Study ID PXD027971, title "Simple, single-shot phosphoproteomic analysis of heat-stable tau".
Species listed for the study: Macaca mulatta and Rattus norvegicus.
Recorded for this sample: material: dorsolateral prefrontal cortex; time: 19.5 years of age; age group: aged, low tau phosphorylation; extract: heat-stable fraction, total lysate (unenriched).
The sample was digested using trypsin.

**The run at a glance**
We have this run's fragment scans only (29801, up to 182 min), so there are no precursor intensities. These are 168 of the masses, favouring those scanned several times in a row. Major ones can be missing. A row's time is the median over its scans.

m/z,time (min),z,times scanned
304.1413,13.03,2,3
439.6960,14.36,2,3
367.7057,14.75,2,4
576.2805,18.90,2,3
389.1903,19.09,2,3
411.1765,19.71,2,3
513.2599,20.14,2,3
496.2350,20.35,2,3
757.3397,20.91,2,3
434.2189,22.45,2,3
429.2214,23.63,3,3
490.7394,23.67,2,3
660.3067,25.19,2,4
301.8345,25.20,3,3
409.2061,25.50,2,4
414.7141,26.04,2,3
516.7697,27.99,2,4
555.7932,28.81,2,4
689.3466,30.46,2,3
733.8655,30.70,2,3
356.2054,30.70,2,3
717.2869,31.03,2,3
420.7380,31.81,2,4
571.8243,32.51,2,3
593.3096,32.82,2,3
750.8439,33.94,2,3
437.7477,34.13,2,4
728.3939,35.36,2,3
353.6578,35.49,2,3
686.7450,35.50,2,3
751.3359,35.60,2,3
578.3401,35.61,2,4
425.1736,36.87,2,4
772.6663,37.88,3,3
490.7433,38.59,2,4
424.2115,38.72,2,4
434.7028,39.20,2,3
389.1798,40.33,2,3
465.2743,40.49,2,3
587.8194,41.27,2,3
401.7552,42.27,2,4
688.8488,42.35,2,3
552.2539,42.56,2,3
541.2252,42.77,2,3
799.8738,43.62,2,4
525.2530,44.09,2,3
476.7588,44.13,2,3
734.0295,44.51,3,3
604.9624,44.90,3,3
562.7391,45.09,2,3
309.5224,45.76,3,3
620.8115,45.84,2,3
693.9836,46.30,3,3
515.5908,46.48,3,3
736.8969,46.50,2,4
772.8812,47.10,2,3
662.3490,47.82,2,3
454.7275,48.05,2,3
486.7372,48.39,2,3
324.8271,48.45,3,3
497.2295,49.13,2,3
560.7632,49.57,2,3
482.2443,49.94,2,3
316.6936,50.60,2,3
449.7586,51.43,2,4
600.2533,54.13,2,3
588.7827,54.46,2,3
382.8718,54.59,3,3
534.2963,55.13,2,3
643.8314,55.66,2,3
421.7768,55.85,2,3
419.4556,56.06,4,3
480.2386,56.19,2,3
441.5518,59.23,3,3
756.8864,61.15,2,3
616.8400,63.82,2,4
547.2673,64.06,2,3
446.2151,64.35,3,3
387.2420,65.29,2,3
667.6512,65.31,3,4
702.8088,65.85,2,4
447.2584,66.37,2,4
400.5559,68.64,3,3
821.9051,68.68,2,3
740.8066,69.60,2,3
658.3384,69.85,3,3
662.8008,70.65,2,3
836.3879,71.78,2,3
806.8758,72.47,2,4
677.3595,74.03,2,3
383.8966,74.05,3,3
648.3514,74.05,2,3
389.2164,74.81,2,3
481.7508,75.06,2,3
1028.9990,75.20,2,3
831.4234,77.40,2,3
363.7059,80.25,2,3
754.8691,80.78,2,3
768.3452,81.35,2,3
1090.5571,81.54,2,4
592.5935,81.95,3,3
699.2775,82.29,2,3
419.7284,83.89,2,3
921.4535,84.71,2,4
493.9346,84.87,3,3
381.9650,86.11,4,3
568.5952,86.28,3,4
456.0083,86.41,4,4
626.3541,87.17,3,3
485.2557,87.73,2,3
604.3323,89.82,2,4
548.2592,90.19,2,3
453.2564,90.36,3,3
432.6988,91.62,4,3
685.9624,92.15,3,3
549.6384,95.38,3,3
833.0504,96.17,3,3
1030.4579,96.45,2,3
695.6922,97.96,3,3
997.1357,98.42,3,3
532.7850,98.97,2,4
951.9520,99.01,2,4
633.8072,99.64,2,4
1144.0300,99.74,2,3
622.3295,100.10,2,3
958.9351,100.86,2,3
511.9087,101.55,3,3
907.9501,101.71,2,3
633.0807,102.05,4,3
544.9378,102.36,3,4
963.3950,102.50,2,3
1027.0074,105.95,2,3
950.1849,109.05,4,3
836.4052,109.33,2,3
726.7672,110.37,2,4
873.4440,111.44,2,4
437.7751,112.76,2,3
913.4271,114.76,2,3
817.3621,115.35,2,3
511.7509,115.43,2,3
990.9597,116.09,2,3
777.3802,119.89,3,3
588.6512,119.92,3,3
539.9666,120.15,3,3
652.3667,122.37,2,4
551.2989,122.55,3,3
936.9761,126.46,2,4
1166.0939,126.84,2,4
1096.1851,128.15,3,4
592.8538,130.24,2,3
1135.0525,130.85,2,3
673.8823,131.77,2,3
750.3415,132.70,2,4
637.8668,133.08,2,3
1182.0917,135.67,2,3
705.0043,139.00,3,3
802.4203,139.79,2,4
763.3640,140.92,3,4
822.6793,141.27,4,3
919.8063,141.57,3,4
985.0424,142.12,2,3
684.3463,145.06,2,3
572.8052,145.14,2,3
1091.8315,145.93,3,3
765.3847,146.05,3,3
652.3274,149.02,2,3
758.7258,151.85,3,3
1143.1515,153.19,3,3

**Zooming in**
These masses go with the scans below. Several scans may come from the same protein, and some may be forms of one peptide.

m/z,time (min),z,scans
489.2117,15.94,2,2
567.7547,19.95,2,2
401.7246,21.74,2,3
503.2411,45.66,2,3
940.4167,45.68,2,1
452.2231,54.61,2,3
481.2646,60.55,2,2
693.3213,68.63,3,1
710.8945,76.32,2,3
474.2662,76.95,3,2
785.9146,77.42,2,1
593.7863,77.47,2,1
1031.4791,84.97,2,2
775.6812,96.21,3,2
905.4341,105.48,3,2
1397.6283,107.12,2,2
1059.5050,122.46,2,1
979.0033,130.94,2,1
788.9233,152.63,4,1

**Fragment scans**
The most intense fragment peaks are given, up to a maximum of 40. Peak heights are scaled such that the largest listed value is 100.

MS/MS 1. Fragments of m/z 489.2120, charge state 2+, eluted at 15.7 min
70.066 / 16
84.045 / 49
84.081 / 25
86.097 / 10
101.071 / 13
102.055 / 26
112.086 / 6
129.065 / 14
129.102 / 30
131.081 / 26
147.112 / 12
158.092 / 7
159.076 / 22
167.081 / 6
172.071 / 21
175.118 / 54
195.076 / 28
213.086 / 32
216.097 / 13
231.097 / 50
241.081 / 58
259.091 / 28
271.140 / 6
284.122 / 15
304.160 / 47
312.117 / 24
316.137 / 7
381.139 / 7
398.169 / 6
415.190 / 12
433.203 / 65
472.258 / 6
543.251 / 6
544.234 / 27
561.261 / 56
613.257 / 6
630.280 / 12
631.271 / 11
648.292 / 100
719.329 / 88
Annotation:
* 175.12 = y1 +R
* 304.16 = y2 +E
* 433.20 = y3 +E
* 561.26 = y4 +Q
* 648.29 = y5 +S
* 719.33 = y6 +A
* 259.09 = b2 +EE
* 158.09 = y1-NH3
* 415.19 = y3-H2O
* 543.25 = y4-H2O
* 544.23 = y4-NH3
* 630.28 = y5-H2O
* 631.27 = y5-NH3
* 316.14 = y5-NH3++
* 241.08 = b2-H2O
* 312.12 = b3-H2O
* 102.06 = a1
* 231.10 = a2
* 131.08 = int AS-CO
* 159.08 = int AS
* 216.10 = int SQ
* 84.05 = imm(E-H2O)
* 101.07 = imm(Q)
* 112.09 = imm(R-NH3)
Proposed sequence: EEASQEER
Certainty: 99%
Source protein: Bassoon presynaptic cytomatrix protein (BSN, F7G7A7)

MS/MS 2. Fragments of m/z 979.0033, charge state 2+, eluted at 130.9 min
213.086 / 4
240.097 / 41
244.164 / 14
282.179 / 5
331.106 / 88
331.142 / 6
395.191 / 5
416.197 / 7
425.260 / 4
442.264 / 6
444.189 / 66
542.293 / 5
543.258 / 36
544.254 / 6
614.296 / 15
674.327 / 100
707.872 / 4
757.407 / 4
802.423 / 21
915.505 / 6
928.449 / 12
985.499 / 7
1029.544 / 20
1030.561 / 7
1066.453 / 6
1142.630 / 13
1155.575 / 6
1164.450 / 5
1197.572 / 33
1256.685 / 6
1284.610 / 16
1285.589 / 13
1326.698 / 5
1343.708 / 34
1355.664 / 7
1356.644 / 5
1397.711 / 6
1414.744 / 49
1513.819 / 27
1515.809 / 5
Annotation:
* 543.26 = y5
* 1029.54 = y9
* 1142.63 = y10 +L
* 1256.69 = y11 +N
Proposed sequence: LDLDFPNLPYLIDGSHK
Certainty: 90%
Source protein: Glutathione S-transferase (Gstm6, F7F2N4, Rattus norvegicus)

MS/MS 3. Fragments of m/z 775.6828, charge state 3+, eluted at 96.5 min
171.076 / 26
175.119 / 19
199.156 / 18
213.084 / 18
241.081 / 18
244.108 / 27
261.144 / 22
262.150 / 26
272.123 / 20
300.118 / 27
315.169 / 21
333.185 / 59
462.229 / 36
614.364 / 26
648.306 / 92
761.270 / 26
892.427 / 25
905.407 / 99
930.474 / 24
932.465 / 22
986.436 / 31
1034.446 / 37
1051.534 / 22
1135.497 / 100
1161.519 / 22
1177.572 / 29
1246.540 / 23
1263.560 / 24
Annotation:
* 175.12 = y1 +R
* 262.15 = y2 +S
* 333.19 = y3 +A
* 462.23 = y4 +E
* 648.31 = y5 +W
* 905.41 = y7 +EQ
* 1034.45 = y8 +E
* 1135.50 = y9 +T
* 1263.56 = y10 +Q
* 1246.54 = y10-NH3
* 272.12 = int PSS
Proposed sequence: GLPSSASDM(ox)SLQTEEQWEASR
Certainty: 90%
Source protein: Bassoon presynaptic cytomatrix protein (BSN, F7G7A7)

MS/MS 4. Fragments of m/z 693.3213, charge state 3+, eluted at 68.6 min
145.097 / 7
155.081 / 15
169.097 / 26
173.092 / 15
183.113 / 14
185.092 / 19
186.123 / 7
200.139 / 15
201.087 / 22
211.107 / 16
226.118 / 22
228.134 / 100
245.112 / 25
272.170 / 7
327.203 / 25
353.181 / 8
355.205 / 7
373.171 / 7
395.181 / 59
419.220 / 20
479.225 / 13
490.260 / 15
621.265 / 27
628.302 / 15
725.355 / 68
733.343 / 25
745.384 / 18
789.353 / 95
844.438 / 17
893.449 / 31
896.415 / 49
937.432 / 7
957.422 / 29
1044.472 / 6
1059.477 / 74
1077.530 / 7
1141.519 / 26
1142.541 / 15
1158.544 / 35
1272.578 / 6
Annotation:
* 272.17 = y2 +PR
* 621.27 = y5 +SDM(ox)
* 789.35 = y7 +PA
* 395.18 = y7++
* 479.23 = y9++ +PA
* 1044.47 = y10 +S
* 1141.52 = y11 +P
* 173.09 = b2 +AT
* 373.17 = b4 +AE
* 937.43 = b9
* 355.21 = y3-CH4SO
* 628.30 = y6-CH4SO
* 725.36 = y7-CH4SO
* 893.45 = y9-CH4SO
* 1077.53 = y11-CH4SO
* 155.08 = b2-H2O
* 226.12 = b3-H2O
* 1272.58 = b13-NH3
* 145.10 = a2
* 353.18 = int PSPA
Proposed sequence: ATAEFSTQTPSPAPASDM(ox)PR
Certainty: 90%
Source protein: Bassoon presynaptic cytomatrix protein (BSN, F7G7A7)

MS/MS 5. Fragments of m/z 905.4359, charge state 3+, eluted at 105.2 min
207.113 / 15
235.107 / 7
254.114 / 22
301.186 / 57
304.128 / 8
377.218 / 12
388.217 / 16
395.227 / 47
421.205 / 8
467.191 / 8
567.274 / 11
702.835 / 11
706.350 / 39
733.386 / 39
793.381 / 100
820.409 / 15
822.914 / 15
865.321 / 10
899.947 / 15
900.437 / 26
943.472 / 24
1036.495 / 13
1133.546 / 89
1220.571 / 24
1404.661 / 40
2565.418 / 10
Annotation:
* 301.19 = y3 +PGK
* 388.22 = y4 +S
* 733.39 = y7 +PTF
* 820.41 = y8 +S
* 1036.50 = y10 +SE
* 1133.55 = y11 +P
* 567.27 = y11++
* 1220.57 = y12 +S
* 1404.66 = y14 +PS
* 702.84 = y14++
* 899.95 = y18++
* 943.47 = y19++ +S
* 235.11 = b2 +AY
* 304.13 = b3-H2O
* 467.19 = b4-H2O
* 207.11 = a2
* 395.23 = int SPPL
* 421.21 = int SYVA
Proposed sequence: AYSYVASSSPPLSPSSPSESPTFSPGK
Certainty: 90%
Source protein: Bassoon presynaptic cytomatrix protein (BSN, F7G7A7)

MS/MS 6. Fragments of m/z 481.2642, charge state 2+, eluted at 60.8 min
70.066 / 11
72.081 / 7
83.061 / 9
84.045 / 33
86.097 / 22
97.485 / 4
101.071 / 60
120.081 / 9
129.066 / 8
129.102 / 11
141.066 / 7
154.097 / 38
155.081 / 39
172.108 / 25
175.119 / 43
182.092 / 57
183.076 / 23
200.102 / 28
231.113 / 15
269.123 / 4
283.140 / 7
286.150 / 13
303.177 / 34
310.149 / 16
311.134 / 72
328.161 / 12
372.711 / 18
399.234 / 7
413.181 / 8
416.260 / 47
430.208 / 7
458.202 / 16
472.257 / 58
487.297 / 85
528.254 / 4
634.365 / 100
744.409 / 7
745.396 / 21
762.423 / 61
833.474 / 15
Annotation:
* 175.12 = y1 +R
* 303.18 = y2 +Q
* 416.26 = y3 +L
* 487.30 = y4 +A
* 634.37 = y5 +F
* 762.42 = y6 +Q
* 200.10 = b2 +QA
* 328.16 = b3 +Q
* 286.15 = y2-NH3
* 399.23 = y3-NH3
* 745.40 = y6-NH3
* 182.09 = b2-H2O
* 183.08 = b2-NH3
* 310.15 = b3-H2O
* 311.13 = b3-NH3
* 458.20 = b4-NH3
* 528.25 = b5-H2O
* 101.07 = a1
* 172.11 = a2
* 472.26 = p-H2O++
* 84.05 = imm(Q-NH3)
* 86.10 = imm(L/I)
* 120.08 = imm(F)
Proposed sequence: QAQFALQR
Certainty: 99%
Source protein: Bassoon presynaptic cytomatrix protein (BSN, F7G7A7)

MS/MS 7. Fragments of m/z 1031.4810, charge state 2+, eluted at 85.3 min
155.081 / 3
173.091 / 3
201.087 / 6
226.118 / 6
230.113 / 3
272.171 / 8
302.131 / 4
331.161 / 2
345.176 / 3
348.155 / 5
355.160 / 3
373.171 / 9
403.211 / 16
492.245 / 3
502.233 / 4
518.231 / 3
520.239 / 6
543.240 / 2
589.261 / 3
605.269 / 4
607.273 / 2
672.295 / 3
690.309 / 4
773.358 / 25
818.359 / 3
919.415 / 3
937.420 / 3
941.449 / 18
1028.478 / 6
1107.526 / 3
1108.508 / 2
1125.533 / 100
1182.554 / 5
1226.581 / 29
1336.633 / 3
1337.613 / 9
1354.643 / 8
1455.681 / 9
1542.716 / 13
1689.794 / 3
Compared with scan 4, the neutral mass is about 15.99 Da lighter. The peaks in common include scan 4's b2, b4, b9 and y2. Moved by the same mass: that scan's y5 to 605.27, y7 to 773.36, y10 to 1028.48, y11 to 1125.53.
Annotation:
* 272.17 = y2 +PR
* 403.21 = y3 +M
* 605.27 = y5 +SD
* 773.36 = y7 +PA
* 941.45 = y9 +PA
* 1028.48 = y10 +S
* 1125.53 = y11 +P
* 1226.58 = y12 +T
* 1354.64 = y13 +Q
* 1455.68 = y14 +T
* 1542.72 = y15 +S
* 1689.79 = y16 +F
* 173.09 = b2 +AT
* 373.17 = b4 +AE
* 520.24 = b5 +F
* 607.27 = b6 +S
* 937.42 = b9 +TQT
* 1107.53 = y11-H2O
* 1108.51 = y11-NH3
* 1336.63 = y13-H2O
* 1337.61 = y13-NH3
* 155.08 = b2-H2O
* 226.12 = b3-H2O
* 355.16 = b4-H2O
* 502.23 = b5-H2O
* 589.26 = b6-H2O
* 690.31 = b7-H2O
* 818.36 = b8-H2O
* 919.42 = b9-H2O
* 345.18 = a4
* 492.25 = a5
* 201.09 = int AE
* 230.11 = int TQ
* 302.13 = int TAE
* 331.16 = int TQT
* 348.16 = int AEF
Proposed sequence: ATAEFSTQTPSPAPASDMPR
Certainty: 99%
Source protein: Bassoon presynaptic cytomatrix protein (BSN, F7G7A7)

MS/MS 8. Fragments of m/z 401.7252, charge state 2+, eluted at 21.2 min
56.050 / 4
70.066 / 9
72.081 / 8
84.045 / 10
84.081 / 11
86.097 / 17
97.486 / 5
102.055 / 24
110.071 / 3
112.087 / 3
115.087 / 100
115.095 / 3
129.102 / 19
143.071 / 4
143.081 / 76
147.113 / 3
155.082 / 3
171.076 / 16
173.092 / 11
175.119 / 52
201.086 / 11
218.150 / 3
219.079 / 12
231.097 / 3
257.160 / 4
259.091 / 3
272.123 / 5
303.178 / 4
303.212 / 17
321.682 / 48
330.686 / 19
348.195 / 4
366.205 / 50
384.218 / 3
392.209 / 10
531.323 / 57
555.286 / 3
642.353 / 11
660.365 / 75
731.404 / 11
Annotation:
* 175.12 = y1 +R
* 303.21 = y2 +K
* 531.32 = y4 +EV
* 660.37 = y5 +E
* 330.69 = y5++
* 731.40 = y6 +A
* 366.21 = y6++
* 143.08 = b2 +AA
* 272.12 = b3 +E
* 257.16 = y4-H2O++
* 642.35 = y5-H2O
* 321.68 = y5-H2O++
* 115.09 = a2
* 173.09 = int AE-CO
* 201.09 = int AE
* 231.10 = int EE-CO
* 259.09 = int EE
* 72.08 = imm(V)
* 84.05 = imm(E-H2O)
* 84.08 = imm(K-NH3)
* 102.06 = imm(E)
* 112.09 = imm(R-NH3)
Proposed sequence: AAEEVKR
Certainty: 80%
Source protein: Acyl-CoA-binding protein (DBI, A0A1D5QGH2), if the peptide is right

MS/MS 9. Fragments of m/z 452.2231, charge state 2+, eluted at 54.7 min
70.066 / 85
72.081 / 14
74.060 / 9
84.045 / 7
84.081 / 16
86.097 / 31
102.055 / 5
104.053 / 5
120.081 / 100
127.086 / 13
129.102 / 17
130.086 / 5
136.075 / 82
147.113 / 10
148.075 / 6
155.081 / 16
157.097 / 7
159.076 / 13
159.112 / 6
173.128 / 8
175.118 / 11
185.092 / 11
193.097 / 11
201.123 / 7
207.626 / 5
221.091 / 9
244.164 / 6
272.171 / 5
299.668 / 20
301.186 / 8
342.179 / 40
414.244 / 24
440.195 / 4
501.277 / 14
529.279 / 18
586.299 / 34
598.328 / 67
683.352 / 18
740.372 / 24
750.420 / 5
Annotation:
* 147.11 = y1 +K
* 244.16 = y2 +P
* 301.19 = y3 +G
* 529.28 = y5 +PM
* 586.30 = y6 +G
* 683.35 = y7 +P
* 342.18 = y7++
* 740.37 = y8 +G
* 221.09 = b2 +YG
* 129.10 = y1-H2O
* 130.09 = y1-NH3
* 193.10 = a2
* 127.09 = int GP-CO
* 155.08 = int GP
* 440.20 = int PGPMG
* 70.07 = imm(P)
* 84.08 = imm(K-NH3)
* 104.05 = imm(M)
* 136.08 = imm(Y)
Proposed sequence: YGPGPMGPK
Certainty: 99%
Source protein: Bassoon presynaptic cytomatrix protein (BSN, F7G7A7)

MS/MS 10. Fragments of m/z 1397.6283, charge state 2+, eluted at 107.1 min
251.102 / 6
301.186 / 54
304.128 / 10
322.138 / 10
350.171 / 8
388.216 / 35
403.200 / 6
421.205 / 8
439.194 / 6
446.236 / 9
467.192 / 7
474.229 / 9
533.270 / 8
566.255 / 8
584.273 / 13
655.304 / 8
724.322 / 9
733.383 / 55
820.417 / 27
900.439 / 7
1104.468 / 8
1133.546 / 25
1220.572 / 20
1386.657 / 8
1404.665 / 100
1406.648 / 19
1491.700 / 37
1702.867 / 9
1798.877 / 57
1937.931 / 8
Against scan 5, the neutral mass is about 79.96 Da heavier. Shared peaks include scan 5's y3, y4, y7, y8, y11, y12 and y14.
Annotation:
* 301.19 = y3 +PGK
* 388.22 = y4 +S
* 733.38 = y7 +PTF
* 820.42 = y8 +S
* 1133.55 = y11 +PSE
* 1220.57 = y12 +S
* 1404.67 = y14 +PS
* 1491.70 = y15 +S
* 1798.88 = y18 +PPL
* 322.14 = b3 +AYS
* 584.27 = b5 +YV
* 655.30 = b6 +A
* 1386.66 = y14-H2O
* 304.13 = b3-H2O
* 467.19 = b4-H2O
* 566.26 = b5-H2O
* 724.32 = b7-H2O
* 251.10 = int YS
* 350.17 = int SYV
* 421.21 = int SYVA
Proposed sequence: AYSYVASSS(ph)PPLSPSSPSESPTFSPGK
Certainty: 55%
Not ruled out: AYSYVAS(ph)SSPPLSPSSPSESPTFSPGK (confidence 20%); AYSYVASS(ph)SPPLSPSSPSESPTFSPGK (confidence 10%)
Positional isomers that this scan does not fully resolve.
Source protein: Bassoon presynaptic cytomatrix protein (BSN, F7G7A7)

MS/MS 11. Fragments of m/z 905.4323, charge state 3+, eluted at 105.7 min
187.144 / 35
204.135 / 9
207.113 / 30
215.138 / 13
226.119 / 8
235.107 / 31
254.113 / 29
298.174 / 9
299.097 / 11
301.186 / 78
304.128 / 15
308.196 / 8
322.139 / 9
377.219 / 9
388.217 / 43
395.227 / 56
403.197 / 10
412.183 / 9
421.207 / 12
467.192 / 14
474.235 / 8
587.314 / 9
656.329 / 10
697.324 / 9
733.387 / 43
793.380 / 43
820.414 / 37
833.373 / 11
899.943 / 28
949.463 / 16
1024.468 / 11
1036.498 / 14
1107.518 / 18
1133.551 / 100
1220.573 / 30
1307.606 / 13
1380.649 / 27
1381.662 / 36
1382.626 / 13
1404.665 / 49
The same precursor as scan 5. The peaks in common include scan 5's y4, y7, y8, y10, y11, y12, y14 and y18++.
Annotation:
* 204.14 = y2 +GK
* 301.19 = y3 +P
* 388.22 = y4 +S
* 733.39 = y7 +PTF
* 820.41 = y8 +S
* 949.46 = y9 +E
* 1036.50 = y10 +S
* 1133.55 = y11 +P
* 1220.57 = y12 +S
* 1307.61 = y13 +S
* 1404.67 = y14 +P
* 899.94 = y18++
* 235.11 = b2 +AY
* 322.14 = b3 +S
* 304.13 = b3-H2O
* 467.19 = b4-H2O
* 207.11 = a2
* 298.17 = int PLS
* 308.20 = int PPL
* 395.23 = int SPPL
* 421.21 = int SYVA
Proposed sequence: AYSYVASSSPPLSPSSPSESPTFSPGK
Certainty: 98%
Source protein: Bassoon presynaptic cytomatrix protein (BSN, F7G7A7)

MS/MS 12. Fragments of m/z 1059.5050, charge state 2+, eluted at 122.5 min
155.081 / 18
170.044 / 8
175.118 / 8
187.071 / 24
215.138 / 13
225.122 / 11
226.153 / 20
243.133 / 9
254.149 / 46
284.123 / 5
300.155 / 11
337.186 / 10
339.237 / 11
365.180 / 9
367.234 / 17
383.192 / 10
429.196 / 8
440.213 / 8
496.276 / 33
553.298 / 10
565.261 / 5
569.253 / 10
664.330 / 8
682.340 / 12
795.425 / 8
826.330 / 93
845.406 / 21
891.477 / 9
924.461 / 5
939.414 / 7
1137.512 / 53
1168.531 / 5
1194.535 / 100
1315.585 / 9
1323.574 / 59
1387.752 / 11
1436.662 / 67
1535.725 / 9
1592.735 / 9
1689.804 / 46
Annotation:
* 175.12 = y1 +R
* 569.25 = y4 +C(cam)YA
* 826.33 = y6 +PC(cam)
* 939.41 = y7 +L
* 1137.51 = y9 +PT
* 1194.54 = y10 +G
* 1323.57 = y11 +E
* 1436.66 = y12 +L
* 1535.73 = y13 +V
* 1592.74 = y14 +G
* 1689.80 = y15 +P
* 845.41 = y15++
* 243.13 = b2 +EL
* 300.16 = b3 +G
* 429.20 = b4 +E
* 682.34 = b7 +PGV
* 795.43 = b8 +L
* 924.46 = b9 +E
* 225.12 = b2-H2O
* 565.26 = b6-H2O
* 664.33 = b7-H2O
* 215.14 = a2
* 155.08 = int PG
* 187.07 = int GE
* 254.15 = int PGV
* 284.12 = int GEP
* 367.23 = int PGVL
* 383.19 = int EPGV
* 496.28 = int PGVLE
* 553.30 = int PGVLEG
Proposed sequence: ELGEPGVLEGPTLPC(cam)C(cam)YAR
Certainty: 99%
Source protein: Bassoon presynaptic cytomatrix protein (BSN, F7G7A7)

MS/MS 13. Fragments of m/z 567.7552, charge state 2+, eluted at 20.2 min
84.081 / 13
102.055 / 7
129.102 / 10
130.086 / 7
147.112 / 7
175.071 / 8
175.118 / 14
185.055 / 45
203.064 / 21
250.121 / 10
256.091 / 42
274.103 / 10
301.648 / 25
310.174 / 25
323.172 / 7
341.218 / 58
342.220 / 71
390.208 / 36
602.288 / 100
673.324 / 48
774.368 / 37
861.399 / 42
Annotation:
* 175.12 = y1 +R
* 390.21 = y3 +SQ
* 602.29 = y5 +PD
* 301.65 = y5++
* 673.32 = y6 +A
* 774.37 = y7 +T
* 861.40 = y8 +S
* 203.06 = b2 +DS
* 274.10 = b3 +A
* 185.06 = b2-H2O
* 256.09 = b3-H2O
* 175.07 = a2
Proposed sequence: DSASTAPDSQR
Certainty: 99%
Source protein: Bassoon presynaptic cytomatrix protein (BSN, F7G7A7)

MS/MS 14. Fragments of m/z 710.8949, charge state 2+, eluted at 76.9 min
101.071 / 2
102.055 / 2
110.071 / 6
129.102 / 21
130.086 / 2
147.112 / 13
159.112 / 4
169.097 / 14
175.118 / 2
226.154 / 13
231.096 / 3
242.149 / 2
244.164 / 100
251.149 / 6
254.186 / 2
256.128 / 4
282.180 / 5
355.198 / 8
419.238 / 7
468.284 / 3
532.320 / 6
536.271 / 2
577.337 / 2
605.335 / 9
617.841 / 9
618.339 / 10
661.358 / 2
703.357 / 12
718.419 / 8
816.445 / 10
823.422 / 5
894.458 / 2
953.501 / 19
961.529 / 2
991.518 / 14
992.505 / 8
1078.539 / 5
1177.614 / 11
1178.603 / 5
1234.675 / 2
Annotation:
* 147.11 = y1 +K
* 244.16 = y2 +P
* 703.36 = y7
* 816.45 = y8 +I
* 953.50 = y9 +H
* 1234.68 = y12 +PAI
* 617.84 = y12++
* 661.36 = y13++ +S
* 355.20 = b4
* 468.28 = b5 +I
* 605.34 = b6 +H
* 718.42 = b7 +I
* 961.53 = b10 +TAA
* 1177.61 = b12 +TD
* 129.10 = y1-H2O
* 130.09 = y1-NH3
* 226.15 = y2-H2O
* 169.10 = b2-H2O
* 159.11 = a2
* 251.15 = int IH
* 256.13 = int SPA
* 282.18 = int PAI
* 419.24 = int PAIH
* 532.32 = int PAIHI
* 110.07 = imm(H)
* 618.34 = y12++ isotope
Proposed sequence: VSPAIHITAATDPK
Certainty: 99%
Source protein: Bassoon presynaptic cytomatrix protein (BSN, F7G7A7)

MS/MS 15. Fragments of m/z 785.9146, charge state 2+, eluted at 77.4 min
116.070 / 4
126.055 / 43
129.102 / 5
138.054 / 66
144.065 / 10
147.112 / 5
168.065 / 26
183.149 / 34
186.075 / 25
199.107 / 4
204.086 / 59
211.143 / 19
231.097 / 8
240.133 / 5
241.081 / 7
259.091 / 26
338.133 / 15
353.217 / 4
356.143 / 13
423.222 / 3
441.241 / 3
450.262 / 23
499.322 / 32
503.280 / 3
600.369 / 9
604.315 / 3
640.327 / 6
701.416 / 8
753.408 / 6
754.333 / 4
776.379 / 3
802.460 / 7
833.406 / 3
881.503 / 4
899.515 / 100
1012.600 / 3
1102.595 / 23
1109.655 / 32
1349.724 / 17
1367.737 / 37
Annotation:
* 147.11 = y1 +K
* 499.32 = y5
* 600.37 = y6 +T
* 701.42 = y7 +T
* 802.46 = y8 +T
* 899.52 = y9 +P
* 450.26 = y9++
* 1012.60 = y10 +L
* 1109.66 = y11 +P
* 259.09 = b2 +EE
* 356.14 = b3 +P
* 129.10 = y1-H2O
* 881.50 = y9-H2O
* 241.08 = b2-H2O
* 338.13 = b3-H2O
* 231.10 = a2
* 138.05 = HexNAc fragment oxonium
* 144.07 = HexNAc fragment oxonium
* 168.07 = HexNAc-2H2O oxonium
* 186.08 = HexNAc-H2O oxonium
* 204.09 = HexNAc oxonium
* 1367.74 = Y0
* 183.15 = int PL-CO
* 199.11 = int PT
* 211.14 = int PL
* 240.13 = int PAA
* 353.22 = int PAAI
Proposed sequence: EEPLPTTTPAAIK, carrying O-linked sugar of composition HexNAc1 (+203.079 Da) at an undetermined site
Certainty: 90%
Source protein: Bassoon presynaptic cytomatrix protein (BSN, F7G7A7)

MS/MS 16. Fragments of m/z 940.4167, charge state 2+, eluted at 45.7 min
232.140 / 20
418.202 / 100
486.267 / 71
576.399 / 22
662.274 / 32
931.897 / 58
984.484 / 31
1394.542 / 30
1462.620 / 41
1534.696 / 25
Annotation:
* 232.14 = y2 +GR
* 418.20 = y4 +GE
* 662.27 = y6 +ED
* 1394.54 = y13
* 486.27 = b4
* 1462.62 = b13
* 931.90 = p-NH3++
Proposed sequence: RITDSSVQTDDEDGEGR
Certainty: 90%
Source protein: Bassoon presynaptic cytomatrix protein (BSN, F7G7A7)

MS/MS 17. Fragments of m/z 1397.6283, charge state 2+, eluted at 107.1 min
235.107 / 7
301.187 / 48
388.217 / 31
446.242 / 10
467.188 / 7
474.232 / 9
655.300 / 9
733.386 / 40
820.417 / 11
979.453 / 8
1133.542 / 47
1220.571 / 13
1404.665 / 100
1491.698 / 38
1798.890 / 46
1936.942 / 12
Relative to scan 5, the neutral mass is about 79.96 Da heavier. The peaks in common include scan 5's b2, y3, y4, y7, y8, y11, y12 and y14.
Annotation:
* 301.19 = y3 +PGK
* 388.22 = y4 +S
* 733.39 = y7 +PTF
* 820.42 = y8 +S
* 1133.54 = y11 +PSE
* 1220.57 = y12 +S
* 1404.67 = y14 +PS
* 1491.70 = y15 +S
* 1798.89 = y18 +PPL
* 235.11 = b2 +AY
* 655.30 = b6
* 467.19 = b4-H2O
Proposed sequence: AYSYVASSS(ph)PPLSPSSPSESPTFSPGK
Certainty: 50%
Not ruled out: AYSYVAS(ph)SSPPLSPSSPSESPTFSPGK (confidence 20%); AYSYVASS(ph)SPPLSPSSPSESPTFSPGK (confidence 15%); AYS(ph)YVASSSPPLSPSSPSESPTFSPGK (confidence 5%)
Positional isomers that this scan does not fully resolve.
Source protein: Bassoon presynaptic cytomatrix protein (BSN, F7G7A7)

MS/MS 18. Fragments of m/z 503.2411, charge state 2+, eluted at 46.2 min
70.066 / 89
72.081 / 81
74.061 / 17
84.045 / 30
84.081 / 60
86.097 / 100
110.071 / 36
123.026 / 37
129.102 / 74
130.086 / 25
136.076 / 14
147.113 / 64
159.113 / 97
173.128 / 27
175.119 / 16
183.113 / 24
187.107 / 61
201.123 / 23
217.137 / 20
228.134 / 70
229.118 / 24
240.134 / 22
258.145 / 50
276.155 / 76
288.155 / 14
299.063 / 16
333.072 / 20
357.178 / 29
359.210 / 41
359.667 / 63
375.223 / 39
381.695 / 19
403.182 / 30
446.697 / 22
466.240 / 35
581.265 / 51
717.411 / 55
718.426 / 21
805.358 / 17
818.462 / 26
Annotation:
* 175.12 = y1 +R
* 466.24 = y4 +FSG
* 581.27 = y5 +D
* 359.67 = y6++ +H
* 805.36 = y7 +S
* 403.18 = y7++
* 446.70 = y8++ +S
* 201.12 = b2 +LS
* 288.16 = b3 +S
* 183.11 = b2-H2O
* 173.13 = a2
* 86.10 = imm(L/I)
* 110.07 = imm(H)
Proposed sequence: LSSHDFSGR
Certainty: 99%
Source protein: Bassoon presynaptic cytomatrix protein (BSN, F7G7A7)

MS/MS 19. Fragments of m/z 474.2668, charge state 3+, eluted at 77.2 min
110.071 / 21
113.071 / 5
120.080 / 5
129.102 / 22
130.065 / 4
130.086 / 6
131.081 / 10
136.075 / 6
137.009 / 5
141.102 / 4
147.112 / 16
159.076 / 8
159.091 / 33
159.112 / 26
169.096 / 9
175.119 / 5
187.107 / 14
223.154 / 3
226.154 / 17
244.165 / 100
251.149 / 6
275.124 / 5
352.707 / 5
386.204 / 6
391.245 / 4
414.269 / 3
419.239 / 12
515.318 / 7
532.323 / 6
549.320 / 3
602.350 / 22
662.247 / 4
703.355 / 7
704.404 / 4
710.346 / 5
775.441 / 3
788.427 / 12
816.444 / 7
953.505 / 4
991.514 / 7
The same neutral mass as scan 14, at another charge and at about the same time. The peaks in common include scan 14's y1, y2, y7, y8 and y9.
Annotation:
* 147.11 = y1 +K
* 244.17 = y2 +P
* 703.36 = y7
* 816.44 = y8 +I
* 953.51 = y9 +H
* 187.11 = b2 +VS
* 129.10 = y1-H2O
* 130.09 = y1-NH3
* 226.15 = y2-H2O
* 169.10 = b2-H2O
* 159.11 = a2
* 223.15 = int IH-CO
* 251.15 = int IH
* 419.24 = int PAIH
* 532.32 = int PAIHI
* 110.07 = imm(H)
Proposed sequence: VSPAIHITAATDPK
Certainty: 90%
Source protein: Bassoon presynaptic cytomatrix protein (BSN, F7G7A7)

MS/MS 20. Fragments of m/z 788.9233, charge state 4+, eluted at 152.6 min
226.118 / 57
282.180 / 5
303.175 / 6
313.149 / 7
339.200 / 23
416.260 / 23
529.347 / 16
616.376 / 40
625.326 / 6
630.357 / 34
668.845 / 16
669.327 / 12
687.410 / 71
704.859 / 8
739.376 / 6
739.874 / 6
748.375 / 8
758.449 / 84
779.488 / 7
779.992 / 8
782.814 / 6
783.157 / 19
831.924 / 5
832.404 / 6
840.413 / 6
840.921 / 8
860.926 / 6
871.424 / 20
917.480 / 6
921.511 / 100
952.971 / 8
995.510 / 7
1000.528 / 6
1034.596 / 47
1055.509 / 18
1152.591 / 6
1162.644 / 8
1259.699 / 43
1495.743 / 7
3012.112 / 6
Annotation:
* 303.18 = y2 +QR
* 416.26 = y3 +L
* 529.35 = y4 +L
* 616.38 = y5 +S
* 687.41 = y6 +A
* 758.45 = y7 +A
* 921.51 = y8 +Y
* 1034.60 = y9 +L
* 1162.64 = y10 +Q
* 1259.70 = y11 +P
* 630.36 = y11++
* 226.12 = int PQ
* 282.18 = int PLA
* 313.15 = int SPQ
* 339.20 = int PQL
Proposed sequence: TLPSPPPEEAHLPLAGQASPQLYAASLLQR
Certainty: 90%
Source protein: Bassoon presynaptic cytomatrix protein (BSN, F7G7A7)

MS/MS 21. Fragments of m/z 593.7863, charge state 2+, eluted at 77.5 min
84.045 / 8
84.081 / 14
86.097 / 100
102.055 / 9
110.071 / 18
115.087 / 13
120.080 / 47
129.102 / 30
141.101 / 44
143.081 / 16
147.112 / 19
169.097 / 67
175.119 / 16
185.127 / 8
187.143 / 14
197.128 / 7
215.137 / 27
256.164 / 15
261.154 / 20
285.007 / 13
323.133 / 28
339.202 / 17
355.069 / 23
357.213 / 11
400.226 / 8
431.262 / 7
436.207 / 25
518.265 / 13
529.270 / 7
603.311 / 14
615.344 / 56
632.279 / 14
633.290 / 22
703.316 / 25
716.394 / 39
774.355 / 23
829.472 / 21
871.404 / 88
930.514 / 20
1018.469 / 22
Annotation:
* 175.12 = y1 +R
* 400.23 = y4 +APG
* 529.27 = y5 +E
* 632.28 = y6 +C
* 703.32 = y7 +A
* 774.36 = y8 +A
* 871.40 = y9 +P
* 436.21 = y9++
* 1018.47 = y10 +F
* 169.10 = b2 +AP
* 141.10 = a2
* 84.05 = imm(E-H2O)
* 102.06 = imm(E)
* 120.08 = imm(F)
Proposed sequence: APFPAACEAPGR
Certainty: 99%
Source protein: Bassoon presynaptic cytomatrix protein (BSN, F7G7A7)

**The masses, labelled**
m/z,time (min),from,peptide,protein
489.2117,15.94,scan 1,EEASQEER,BSN
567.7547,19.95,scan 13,DSASTAPDSQR,BSN
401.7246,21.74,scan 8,AAEEVKR (uncertain),"DBI, if the peptide is right"
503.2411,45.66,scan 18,LSSHDFSGR,BSN
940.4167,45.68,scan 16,RITDSSVQTDDEDGEGR,BSN
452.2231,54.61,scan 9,YGPGPMGPK,BSN
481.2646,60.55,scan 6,QAQFALQR,BSN
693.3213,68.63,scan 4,ATAEFSTQTPSPAPASDM(ox)PR,BSN
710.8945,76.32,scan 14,VSPAIHITAATDPK,BSN
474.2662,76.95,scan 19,VSPAIHITAATDPK,BSN
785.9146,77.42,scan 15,EEPLPTTTPAAIK + O-linked sugar of composition HexNAc1 (+203.079 Da) (site open),BSN
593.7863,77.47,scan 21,APFPAACEAPGR,BSN
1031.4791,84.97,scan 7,ATAEFSTQTPSPAPASDMPR,BSN
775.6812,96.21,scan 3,GLPSSASDM(ox)SLQTEEQWEASR,BSN
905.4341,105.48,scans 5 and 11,AYSYVASSSPPLSPSSPSESPTFSPGK,BSN
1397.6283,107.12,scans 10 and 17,AYSYVASSS(ph)PPLSPSSPSESPTFSPGK (site uncertain),BSN
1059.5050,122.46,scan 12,ELGEPGVLEGPTLPC(cam)C(cam)YAR,BSN
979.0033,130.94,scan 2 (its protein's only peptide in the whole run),LDLDFPNLPYLIDGSHK,Gstm6 (rests on one peptide)
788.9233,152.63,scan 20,TLPSPPPEEAHLPLAGQASPQLYAASLLQR,BSN

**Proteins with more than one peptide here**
- Scans 1, 3, 4, 5, 6, 7, 9, 10, 11, 12, 13, 14, 15, 16, 17, 18, 19, 20 and 21: 14 peptides of Bassoon presynaptic cytomatrix protein (BSN, F7G7A7). These scans cover residues 1249-1275, 1280-1299, 2090-2102, 2139-2146, 2217-2224, 2257-2268, 2312-2332, 2361-2377, 2466-2479, 2678-2707, 3025-3035, 3050-3068, 3116-3124 and 3237-3245 of its 3722 residues.